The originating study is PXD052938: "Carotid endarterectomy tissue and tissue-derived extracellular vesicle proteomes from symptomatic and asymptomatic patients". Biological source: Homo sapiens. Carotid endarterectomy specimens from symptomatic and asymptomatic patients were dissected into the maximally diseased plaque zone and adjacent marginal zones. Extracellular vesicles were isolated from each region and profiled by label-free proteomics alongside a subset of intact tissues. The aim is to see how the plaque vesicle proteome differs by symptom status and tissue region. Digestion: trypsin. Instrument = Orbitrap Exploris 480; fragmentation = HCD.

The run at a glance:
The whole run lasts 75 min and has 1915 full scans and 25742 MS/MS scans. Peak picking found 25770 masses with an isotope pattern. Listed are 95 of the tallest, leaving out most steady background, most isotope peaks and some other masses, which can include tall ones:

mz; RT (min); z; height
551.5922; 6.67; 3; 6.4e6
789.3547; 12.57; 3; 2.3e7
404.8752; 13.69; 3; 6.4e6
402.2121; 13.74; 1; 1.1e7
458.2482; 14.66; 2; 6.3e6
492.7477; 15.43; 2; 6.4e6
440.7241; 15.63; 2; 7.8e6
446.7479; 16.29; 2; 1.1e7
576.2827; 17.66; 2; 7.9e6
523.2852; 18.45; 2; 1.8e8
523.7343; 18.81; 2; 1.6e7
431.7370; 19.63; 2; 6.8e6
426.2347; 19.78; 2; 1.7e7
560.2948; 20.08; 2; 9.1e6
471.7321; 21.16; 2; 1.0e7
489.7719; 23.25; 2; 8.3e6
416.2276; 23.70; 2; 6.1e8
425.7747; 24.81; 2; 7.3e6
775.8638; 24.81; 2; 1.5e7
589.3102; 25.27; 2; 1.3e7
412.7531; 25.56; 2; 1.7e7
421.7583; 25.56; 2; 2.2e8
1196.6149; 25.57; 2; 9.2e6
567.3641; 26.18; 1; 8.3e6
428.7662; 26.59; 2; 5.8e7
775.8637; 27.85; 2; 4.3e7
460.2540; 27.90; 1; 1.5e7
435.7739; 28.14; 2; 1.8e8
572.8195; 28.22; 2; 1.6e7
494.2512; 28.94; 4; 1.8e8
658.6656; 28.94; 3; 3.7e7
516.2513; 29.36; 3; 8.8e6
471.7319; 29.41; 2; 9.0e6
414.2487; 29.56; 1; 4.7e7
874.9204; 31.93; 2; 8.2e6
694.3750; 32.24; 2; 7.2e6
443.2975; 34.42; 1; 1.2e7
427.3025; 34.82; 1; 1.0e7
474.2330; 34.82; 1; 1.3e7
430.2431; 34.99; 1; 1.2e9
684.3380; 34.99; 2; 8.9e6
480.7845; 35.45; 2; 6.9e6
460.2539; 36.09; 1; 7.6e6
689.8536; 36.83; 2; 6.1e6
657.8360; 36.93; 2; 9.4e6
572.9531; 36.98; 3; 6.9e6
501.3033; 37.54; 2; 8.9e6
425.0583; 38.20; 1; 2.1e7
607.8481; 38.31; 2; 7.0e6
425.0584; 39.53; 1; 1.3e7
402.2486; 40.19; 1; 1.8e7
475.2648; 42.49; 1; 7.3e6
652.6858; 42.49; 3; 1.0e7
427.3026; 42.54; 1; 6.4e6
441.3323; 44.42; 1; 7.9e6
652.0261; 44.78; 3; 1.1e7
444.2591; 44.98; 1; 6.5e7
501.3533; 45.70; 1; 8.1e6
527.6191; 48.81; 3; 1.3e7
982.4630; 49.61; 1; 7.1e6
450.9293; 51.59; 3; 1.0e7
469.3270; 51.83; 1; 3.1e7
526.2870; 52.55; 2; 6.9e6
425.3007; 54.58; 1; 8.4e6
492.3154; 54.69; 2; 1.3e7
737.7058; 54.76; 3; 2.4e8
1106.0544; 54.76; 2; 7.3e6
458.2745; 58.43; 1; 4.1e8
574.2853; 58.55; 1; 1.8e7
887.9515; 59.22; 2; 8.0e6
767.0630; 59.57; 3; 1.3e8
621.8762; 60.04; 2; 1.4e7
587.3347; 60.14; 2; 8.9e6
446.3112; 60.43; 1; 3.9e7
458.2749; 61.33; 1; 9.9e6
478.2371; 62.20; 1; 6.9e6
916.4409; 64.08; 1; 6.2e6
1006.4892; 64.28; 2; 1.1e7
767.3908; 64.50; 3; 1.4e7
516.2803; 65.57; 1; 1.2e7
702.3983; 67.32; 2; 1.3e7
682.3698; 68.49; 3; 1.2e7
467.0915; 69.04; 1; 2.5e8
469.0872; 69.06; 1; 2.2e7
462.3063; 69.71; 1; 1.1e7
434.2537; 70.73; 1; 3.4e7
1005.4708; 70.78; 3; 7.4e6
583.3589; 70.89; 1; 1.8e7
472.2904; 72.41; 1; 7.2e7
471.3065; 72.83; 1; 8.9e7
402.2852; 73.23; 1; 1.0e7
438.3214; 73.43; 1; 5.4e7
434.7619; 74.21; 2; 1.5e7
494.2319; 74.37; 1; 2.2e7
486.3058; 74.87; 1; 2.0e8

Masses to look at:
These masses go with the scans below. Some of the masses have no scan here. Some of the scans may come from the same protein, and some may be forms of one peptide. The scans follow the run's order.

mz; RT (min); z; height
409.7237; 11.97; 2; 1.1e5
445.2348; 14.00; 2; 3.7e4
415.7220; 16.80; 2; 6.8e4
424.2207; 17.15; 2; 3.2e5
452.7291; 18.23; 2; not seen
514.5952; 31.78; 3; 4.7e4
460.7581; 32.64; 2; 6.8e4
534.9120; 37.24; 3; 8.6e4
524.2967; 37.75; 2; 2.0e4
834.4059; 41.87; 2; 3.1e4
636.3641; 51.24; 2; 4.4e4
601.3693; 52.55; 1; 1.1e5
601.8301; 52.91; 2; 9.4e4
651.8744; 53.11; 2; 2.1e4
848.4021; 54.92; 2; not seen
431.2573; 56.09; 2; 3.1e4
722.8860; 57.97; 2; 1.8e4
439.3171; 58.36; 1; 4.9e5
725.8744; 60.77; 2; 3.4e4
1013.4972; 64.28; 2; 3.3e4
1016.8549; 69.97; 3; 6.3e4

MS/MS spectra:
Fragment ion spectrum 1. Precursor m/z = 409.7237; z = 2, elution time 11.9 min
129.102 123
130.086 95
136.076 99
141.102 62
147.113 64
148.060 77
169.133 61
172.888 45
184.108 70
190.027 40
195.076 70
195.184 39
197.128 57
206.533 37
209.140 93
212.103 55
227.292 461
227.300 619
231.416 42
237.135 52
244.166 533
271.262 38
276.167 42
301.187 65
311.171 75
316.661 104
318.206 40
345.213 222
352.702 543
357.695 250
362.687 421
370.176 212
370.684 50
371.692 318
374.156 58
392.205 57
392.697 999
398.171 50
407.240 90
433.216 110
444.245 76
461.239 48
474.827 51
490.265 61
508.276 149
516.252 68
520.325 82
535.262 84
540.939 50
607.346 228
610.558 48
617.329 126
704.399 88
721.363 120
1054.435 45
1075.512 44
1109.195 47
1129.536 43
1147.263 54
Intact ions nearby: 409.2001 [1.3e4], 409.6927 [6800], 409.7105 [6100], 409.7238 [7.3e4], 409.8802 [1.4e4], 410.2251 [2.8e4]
Putative peptide: NPVYTPK
Chance of being right: 99%
Ions assigned: y1-H2O (129.102); y1-NH3 (130.086); immonium Y (136.076); y1 (147.113); a2 (184.108); b2-NH3 (195.076); b2 (212.103); y2 (244.166); b3 (311.171); y3 (345.213); y6²⁺ (352.702); internal-PVYT (461.239); y4-H2O (490.265); y4 (508.276); y5 (607.346); y6 (704.399)

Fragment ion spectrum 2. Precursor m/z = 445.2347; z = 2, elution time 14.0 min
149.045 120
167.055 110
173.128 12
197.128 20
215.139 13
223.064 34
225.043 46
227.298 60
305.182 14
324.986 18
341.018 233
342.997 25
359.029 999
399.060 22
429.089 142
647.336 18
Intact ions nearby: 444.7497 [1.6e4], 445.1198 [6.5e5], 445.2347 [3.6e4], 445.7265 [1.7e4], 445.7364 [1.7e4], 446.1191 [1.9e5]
Putative peptide: ELNDIASK
Chance of being right: 65%
Ions assigned: a2 (215.139); y3 (305.182); y6 (647.336)

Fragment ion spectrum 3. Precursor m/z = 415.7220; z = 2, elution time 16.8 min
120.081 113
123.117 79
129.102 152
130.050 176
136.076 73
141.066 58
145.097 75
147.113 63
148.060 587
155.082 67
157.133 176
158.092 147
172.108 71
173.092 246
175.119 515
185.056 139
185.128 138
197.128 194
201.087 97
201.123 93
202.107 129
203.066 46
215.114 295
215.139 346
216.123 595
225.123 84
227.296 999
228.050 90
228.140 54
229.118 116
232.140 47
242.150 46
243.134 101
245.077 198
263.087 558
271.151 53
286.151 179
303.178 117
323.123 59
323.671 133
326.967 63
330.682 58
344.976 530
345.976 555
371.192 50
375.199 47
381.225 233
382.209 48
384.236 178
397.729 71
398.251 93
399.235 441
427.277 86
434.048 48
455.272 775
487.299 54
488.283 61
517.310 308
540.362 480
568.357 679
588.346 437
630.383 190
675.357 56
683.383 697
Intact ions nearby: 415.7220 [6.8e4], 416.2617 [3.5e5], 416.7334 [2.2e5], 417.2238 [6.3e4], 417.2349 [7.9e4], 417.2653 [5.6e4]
Putative peptide: RNLALDE
Chance of being right: 95%
Ions assigned: y1-H2O (130.050); y1 (148.060); b4²⁺ (228.140); y2-H2O (245.077); y2 (263.087); b2 (271.151); b3 (384.236); a4 (427.277); b4 (455.272); a5 (540.362); b5 (568.357); b6 (683.383)

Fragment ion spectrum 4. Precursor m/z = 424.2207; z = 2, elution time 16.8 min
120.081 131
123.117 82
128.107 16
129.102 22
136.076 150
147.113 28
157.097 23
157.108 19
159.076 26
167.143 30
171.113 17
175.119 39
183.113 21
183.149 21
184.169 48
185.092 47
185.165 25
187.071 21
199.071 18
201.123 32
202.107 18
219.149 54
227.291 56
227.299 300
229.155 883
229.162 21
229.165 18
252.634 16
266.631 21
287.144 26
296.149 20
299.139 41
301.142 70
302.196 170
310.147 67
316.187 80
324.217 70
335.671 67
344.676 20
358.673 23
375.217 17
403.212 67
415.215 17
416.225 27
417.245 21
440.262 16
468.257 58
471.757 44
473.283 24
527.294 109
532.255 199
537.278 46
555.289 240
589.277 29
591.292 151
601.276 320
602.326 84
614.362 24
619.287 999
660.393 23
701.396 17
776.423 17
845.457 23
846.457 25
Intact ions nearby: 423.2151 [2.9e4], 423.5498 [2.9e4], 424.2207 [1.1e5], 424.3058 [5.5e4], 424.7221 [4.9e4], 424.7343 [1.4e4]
Putative peptide: RM[Oxidation]VESPL
Chance of being right: 90%
Ions assigned: internal-SP-CO (157.097); internal-SP (185.092); y2 (229.155); b4²⁺ (266.631); b5-H2O²⁺ (301.142); b5²⁺ (310.147); y3 (316.187); b6²⁺ (358.673); a3 (375.217); b3 (403.212); parent-H2O²⁺ (415.215); b4-CH4SO (468.257); b4 (532.255); b5-CH4SO (555.289); a5 (591.292); b5-H2O (601.276); b5 (619.287)

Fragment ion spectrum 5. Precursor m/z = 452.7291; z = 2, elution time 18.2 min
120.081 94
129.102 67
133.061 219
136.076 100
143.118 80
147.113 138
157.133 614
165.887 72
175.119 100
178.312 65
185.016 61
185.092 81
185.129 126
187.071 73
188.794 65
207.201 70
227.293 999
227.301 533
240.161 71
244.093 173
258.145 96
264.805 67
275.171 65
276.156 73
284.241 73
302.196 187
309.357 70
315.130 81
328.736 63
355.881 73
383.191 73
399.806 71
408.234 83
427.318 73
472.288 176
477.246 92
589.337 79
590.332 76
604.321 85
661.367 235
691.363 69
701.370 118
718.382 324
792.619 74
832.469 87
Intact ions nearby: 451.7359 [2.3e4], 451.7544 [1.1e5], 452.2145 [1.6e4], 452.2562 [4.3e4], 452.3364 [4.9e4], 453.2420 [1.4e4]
Putative peptide: DQALW[Oxidation]QK
Chance of being right: 90%
Ions assigned: y1-H2O (129.102); y1 (147.113); b2 (244.093); y2-NH3 (258.145); y2 (275.171); b3 (315.130); y3 (477.246); y4 (590.332); y5 (661.367)

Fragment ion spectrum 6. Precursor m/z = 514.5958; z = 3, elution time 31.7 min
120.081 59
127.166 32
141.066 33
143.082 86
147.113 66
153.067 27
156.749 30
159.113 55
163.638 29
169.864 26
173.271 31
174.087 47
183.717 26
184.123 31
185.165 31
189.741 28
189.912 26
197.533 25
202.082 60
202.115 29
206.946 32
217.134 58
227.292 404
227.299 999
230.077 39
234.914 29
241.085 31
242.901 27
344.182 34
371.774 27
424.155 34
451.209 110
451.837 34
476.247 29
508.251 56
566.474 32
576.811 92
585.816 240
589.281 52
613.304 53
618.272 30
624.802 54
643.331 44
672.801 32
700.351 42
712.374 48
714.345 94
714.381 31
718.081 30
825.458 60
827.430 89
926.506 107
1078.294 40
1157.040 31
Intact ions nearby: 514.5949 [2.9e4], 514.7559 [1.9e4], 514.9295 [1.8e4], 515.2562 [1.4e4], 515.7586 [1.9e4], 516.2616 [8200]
Putative peptide: AANDPFTIVHGNTGK
Chance of being right: 99%
Ions assigned: immonium F (120.081); b2 (143.082); y1 (147.113); y5 (476.247); y11-H2O²⁺ (576.811); y11²⁺ (585.816); y6 (613.304); y12²⁺ (643.331); y13²⁺ (700.351); y7 (712.374); y8 (825.458); y9 (926.506)

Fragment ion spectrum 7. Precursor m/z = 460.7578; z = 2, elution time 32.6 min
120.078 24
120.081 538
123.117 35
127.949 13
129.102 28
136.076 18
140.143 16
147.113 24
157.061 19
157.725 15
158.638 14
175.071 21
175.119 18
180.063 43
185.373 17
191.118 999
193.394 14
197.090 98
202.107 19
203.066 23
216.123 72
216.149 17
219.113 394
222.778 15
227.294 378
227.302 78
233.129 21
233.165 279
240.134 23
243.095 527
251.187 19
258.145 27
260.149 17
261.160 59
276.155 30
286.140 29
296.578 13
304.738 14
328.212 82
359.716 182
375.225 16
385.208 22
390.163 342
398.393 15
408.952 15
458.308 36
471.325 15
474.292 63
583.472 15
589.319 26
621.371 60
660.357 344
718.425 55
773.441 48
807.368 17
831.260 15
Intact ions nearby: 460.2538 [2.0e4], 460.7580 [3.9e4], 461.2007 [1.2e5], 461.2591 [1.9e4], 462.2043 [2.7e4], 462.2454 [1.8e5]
Putative peptide: FIADVVEK
Chance of being right: 98%
Ions assigned: immonium F (120.081); y1-H2O (129.102); y1 (147.113); a2 (233.165); y2-H2O (258.145); b2 (261.160); y2 (276.155); internal-ADV (286.140); y3 (375.225); internal-ADVV (385.208); y4 (474.292); y5 (589.319); y6 (660.357); y7 (773.441)

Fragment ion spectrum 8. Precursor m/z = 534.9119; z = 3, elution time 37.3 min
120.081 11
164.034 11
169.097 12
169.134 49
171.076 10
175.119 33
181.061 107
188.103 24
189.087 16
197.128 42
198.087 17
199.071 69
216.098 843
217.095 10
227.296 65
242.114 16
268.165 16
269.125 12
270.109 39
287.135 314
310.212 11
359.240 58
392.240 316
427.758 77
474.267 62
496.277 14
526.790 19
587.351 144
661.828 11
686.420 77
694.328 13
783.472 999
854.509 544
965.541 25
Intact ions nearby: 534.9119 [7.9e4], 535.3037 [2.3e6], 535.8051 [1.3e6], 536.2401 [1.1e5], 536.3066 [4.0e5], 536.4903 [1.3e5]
Putative peptide: unidentified

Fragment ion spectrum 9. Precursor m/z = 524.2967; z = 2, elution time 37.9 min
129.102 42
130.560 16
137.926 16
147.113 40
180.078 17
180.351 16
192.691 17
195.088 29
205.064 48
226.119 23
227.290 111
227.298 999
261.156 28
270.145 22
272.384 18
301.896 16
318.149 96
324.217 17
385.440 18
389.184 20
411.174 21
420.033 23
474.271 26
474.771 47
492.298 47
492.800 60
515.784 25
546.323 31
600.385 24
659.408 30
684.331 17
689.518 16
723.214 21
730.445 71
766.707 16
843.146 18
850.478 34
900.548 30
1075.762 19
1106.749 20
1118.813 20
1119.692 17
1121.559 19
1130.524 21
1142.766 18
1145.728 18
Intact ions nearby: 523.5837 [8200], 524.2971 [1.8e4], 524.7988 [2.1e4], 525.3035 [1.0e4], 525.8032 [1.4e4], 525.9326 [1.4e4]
Putative peptide: M[Oxidation]GLALTALNK
Chance of being right: 99%
Ions assigned: y1-H2O (129.102); y1 (147.113); b2 (205.064); y2 (261.156); b3 (318.149); b4 (389.184); parent-CH4SO²⁺ (492.298); parent-NH3²⁺ (515.784); y5 (546.323); y6 (659.408); y7 (730.445); y9 (900.548)

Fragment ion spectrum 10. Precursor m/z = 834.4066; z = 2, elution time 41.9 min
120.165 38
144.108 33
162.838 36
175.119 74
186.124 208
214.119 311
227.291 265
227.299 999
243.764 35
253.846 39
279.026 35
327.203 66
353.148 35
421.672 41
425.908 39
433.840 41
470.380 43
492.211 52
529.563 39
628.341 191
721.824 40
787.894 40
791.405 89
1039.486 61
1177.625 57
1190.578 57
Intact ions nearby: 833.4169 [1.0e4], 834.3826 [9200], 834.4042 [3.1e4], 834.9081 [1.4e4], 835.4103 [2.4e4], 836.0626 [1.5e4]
Putative peptide: NVLSGGTTM[Oxidation]YPGIADR
Chance of being right: 90%
Ions assigned: y1 (175.119); a2 (186.124); b2 (214.119); b3 (327.203); y6 (628.341); y7 (791.405); y9 (1039.486); y12-CH4SO (1190.578)

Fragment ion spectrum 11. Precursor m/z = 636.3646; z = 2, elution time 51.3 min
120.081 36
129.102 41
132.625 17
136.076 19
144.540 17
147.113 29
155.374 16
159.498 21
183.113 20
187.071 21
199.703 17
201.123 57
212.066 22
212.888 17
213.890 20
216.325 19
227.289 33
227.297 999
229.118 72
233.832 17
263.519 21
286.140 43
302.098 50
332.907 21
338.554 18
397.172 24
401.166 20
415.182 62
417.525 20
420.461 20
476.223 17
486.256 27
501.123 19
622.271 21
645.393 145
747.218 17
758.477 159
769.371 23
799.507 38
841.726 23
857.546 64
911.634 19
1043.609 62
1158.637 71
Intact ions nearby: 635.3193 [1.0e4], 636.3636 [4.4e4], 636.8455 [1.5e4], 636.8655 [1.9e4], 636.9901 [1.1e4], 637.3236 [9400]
Putative peptide: LDGEVIGINTLK
Chance of being right: 99%
Ions assigned: y1-H2O (129.102); y1 (147.113); a2 (201.123); b2 (229.118); b3 (286.140); internal-DGE (302.098); b4-H2O (397.172); internal-DGEV (401.166); b4 (415.182); y6 (645.393); y7 (758.477); y8 (857.546); y10 (1043.609); y11 (1158.637)

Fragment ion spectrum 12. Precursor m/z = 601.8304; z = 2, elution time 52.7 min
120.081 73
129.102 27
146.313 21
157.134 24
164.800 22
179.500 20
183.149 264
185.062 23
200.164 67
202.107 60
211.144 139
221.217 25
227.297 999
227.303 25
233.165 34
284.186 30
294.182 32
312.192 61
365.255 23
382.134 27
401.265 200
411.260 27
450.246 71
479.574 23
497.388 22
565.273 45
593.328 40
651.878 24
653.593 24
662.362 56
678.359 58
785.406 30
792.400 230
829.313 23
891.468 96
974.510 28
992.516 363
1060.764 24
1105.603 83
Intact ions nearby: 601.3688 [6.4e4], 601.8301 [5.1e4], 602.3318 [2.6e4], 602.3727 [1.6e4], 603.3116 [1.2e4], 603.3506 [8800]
Putative peptide: PLTVNLDFQR
Chance of being right: 99%
Ions assigned: immonium F (120.081); a2 (183.149); b2 (211.144); b3-H2O (294.182); b3 (312.192); b4 (411.260); y3 (450.246); y4 (565.273); y5 (678.359); y6 (792.400); y7 (891.468); y8-H2O (974.510); y8 (992.516); y9 (1105.603)

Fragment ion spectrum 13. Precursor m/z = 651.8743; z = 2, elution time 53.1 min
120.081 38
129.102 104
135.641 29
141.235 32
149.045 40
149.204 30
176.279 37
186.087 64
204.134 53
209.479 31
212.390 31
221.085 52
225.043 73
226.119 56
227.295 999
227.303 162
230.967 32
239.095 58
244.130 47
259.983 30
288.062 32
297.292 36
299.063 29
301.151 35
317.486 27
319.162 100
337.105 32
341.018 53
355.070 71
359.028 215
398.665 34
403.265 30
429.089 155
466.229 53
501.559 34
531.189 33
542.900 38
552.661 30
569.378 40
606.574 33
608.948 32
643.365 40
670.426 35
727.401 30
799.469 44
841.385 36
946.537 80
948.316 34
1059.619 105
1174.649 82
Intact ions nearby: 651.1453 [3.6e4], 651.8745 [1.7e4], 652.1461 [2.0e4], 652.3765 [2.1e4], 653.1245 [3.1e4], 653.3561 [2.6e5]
Putative peptide: KDINYVNPVIK
Chance of being right: 65%
Ions assigned: y1-H2O (129.102); b2-H2O (226.119); b2 (244.130); parent-NH3²⁺ (643.365); y8 (946.537); y9 (1059.619); y10 (1174.649)

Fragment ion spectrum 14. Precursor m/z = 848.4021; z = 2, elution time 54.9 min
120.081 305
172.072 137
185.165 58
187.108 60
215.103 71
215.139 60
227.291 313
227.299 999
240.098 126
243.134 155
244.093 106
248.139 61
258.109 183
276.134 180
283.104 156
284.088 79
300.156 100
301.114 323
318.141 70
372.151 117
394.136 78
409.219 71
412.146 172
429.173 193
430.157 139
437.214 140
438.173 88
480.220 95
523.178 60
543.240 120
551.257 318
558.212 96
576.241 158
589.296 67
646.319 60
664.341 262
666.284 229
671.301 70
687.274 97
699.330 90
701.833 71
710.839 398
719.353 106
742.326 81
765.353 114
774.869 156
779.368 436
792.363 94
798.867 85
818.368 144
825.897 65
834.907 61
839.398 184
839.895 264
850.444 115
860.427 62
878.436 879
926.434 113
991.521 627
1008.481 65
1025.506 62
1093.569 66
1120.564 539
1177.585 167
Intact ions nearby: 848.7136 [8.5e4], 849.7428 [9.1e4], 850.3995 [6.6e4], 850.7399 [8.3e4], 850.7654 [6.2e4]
Putative peptide: unknown

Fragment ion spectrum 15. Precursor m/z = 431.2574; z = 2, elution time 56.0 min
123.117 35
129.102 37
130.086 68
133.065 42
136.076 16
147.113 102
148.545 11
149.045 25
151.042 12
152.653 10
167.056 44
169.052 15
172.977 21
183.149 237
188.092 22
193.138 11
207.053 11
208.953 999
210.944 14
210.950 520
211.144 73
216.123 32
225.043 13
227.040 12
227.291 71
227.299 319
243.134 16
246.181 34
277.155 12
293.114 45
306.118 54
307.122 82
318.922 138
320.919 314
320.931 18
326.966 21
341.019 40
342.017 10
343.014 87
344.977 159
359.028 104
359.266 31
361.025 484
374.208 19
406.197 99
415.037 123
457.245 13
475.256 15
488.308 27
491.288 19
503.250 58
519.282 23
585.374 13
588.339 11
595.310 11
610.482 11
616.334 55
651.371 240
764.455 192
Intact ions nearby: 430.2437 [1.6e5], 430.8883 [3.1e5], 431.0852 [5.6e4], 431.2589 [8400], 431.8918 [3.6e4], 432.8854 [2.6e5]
Putative peptide: PLYELVK
Chance of being right: 99%
Ions assigned: y1-H2O (129.102); y1-NH3 (130.086); immonium Y (136.076); y1 (147.113); a2 (183.149); b2 (211.144); y2 (246.181); y3 (359.266); b3 (374.208); internal-LYE (406.197); a4 (475.256); y4 (488.308); b4 (503.250); internal-LYEL (519.282); a5 (588.339); b5 (616.334); y5 (651.371); y6 (764.455)

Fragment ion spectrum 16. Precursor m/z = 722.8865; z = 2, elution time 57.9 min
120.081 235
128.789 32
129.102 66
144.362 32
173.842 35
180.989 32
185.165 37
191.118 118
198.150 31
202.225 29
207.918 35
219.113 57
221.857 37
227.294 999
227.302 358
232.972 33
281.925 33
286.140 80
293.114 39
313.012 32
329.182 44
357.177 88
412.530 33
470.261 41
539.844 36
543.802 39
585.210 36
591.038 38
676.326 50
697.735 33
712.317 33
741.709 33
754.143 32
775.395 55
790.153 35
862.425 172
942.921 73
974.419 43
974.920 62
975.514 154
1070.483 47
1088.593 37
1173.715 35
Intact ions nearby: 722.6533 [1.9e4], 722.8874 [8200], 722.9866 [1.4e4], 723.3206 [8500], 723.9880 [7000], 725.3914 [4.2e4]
Putative peptide: LGDAILSVN[Deamidated]GTDLR
Chance of being right: 80%
Ions assigned: b3 (286.140); a4 (329.182); b4 (357.177); b5 (470.261); y6 (676.326); y7 (775.395); y8 (862.425); y9 (975.514); y10 (1088.593)

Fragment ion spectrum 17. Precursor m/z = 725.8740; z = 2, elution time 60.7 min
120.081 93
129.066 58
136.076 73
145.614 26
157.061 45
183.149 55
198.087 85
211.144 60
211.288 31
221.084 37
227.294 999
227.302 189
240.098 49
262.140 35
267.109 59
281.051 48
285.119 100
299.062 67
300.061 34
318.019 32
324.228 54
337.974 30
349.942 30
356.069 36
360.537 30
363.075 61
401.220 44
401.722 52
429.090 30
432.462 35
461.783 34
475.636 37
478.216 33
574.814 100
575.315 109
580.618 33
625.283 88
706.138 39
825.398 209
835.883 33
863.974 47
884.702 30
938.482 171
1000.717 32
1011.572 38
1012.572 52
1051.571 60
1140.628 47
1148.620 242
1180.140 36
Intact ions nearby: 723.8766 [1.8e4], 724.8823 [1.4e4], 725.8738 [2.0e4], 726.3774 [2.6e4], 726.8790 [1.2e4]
Putative peptide: GASSPLITVFTDDK
Chance of being right: 99%
Ions assigned: immonium F (120.081); b2 (129.066); b3-H2O (198.087); y2 (262.140); b4-H2O (285.119); internal-PLI (324.228); y4 (478.216); y10²⁺ (574.814); y10²⁺ M+1 (575.315); y5 (625.283); y7 (825.398); y8 (938.482); y9 (1051.571); y10 (1148.620)

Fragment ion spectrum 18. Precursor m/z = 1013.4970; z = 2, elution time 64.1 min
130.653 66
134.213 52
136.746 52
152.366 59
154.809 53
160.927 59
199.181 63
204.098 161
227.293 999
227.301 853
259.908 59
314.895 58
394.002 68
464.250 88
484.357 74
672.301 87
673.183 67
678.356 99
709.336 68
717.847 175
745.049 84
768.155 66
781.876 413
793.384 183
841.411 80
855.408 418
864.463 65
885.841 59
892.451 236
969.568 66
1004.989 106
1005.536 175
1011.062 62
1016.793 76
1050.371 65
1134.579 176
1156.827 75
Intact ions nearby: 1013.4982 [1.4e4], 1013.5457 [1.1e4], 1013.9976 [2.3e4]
Putative peptide: LGEHNIEVLEGNEQFINA
Chance of being right: 90%
Ions assigned: y2 (204.098); y4 (464.250); b13-NH3²⁺ (709.336); b13²⁺ (717.847); b14²⁺ (781.876); b7 (793.384); b15²⁺ (855.408); b8 (892.451); parent-NH3²⁺ (1004.989); b9 (1005.536); b10 (1134.579)

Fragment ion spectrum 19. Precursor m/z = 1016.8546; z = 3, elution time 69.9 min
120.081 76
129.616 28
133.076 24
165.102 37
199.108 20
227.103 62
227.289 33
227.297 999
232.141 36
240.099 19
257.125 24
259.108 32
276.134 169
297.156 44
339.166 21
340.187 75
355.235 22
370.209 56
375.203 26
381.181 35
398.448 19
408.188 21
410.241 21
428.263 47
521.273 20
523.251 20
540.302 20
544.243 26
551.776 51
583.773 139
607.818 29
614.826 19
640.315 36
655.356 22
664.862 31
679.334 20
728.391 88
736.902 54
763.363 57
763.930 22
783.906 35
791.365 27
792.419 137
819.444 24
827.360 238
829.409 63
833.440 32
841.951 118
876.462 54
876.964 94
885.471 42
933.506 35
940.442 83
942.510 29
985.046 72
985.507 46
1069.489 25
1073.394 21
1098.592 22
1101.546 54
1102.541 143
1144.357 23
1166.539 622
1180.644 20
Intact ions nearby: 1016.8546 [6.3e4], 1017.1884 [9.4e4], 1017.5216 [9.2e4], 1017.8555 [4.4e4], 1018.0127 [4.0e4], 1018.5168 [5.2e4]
Putative peptide: FQVDNNNRLLLQQVSLPELPGEYSM[Oxidation]K
Chance of being right: 99%
Ions assigned: immonium F (120.081); internal-PE-CO (199.108); internal-PE (227.103); internal-QQ (257.125); b2-NH3 (259.108); b2 (276.134); internal-LPE (340.187); internal-LLQ (355.235); internal-LQQ (370.209); b3 (375.203); y3 (381.181); y4 (544.243); y10-CH4SO²⁺ (551.776); y10²⁺ (583.773); b10²⁺ (607.818); y11²⁺ (640.315); b11-H2O²⁺ (655.356); b12²⁺ (728.391); y7-CH4SO (763.363); b13-NH3²⁺ (783.906); b13²⁺ (792.419); y7 (827.360); b14-NH3²⁺ (833.440); b14²⁺ (841.951); b15-H2O²⁺ (876.462); b15-H2O²⁺ M+1 (876.964); b15²⁺ (885.471); b16-NH3²⁺ (933.506); y8 (940.442); y9 (1069.489); b9 (1101.546); y10-CH4SO (1102.541); y10 (1166.539)

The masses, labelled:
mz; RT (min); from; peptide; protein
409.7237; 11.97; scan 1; NPVYTPK; ENPP1
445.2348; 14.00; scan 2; ELNDIASK (uncertain); ITGAX, if the peptide is right
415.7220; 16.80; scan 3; RNLALDE; CYBRD1
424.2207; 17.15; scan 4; RM[Oxidation]VESPL; SLC14A1
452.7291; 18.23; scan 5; DQALW[Oxidation]QK; ENTPD1
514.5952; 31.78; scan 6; AANDPFTIVHGNTGK; LY75 (or a close relative)
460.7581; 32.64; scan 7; FIADVVEK; HTRA1 (or a close relative)
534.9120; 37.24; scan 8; no label; -
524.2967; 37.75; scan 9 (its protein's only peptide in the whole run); M[Oxidation]GLALTALNK; SGTB (rests on one peptide)
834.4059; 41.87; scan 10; NVLSGGTTM[Oxidation]YPGIADR; ACTA2 (or a close relative)
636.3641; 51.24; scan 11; LDGEVIGINTLK; HTRA1 (or a close relative)
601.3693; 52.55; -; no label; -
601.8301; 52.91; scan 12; PLTVNLDFQR; ASAH1
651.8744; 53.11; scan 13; KDINYVNPVIK (uncertain); C5, if the peptide is right
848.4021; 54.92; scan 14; no label; -
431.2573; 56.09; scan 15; PLYELVK; C7
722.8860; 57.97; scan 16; LGDAILSVN[Deamidated]GTDLR (uncertain); SNTB2, if the peptide is right
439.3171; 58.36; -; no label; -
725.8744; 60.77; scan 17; GASSPLITVFTDDK; NOMO1 (or a close relative)
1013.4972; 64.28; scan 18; LGEHNIEVLEGNEQFINA; PRSS1 (or a close relative)
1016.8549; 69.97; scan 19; FQVDNNNRLLLQQVSLPELPGEYSM[Oxidation]K; A2M

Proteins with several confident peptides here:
- Scans 7 and 11: 2 peptides of Serine protease HTRA1 (HTRA1, Q92743). These scans cover residues 171-178 and 335-346 of its 480 residues. Each could also come from a close relative.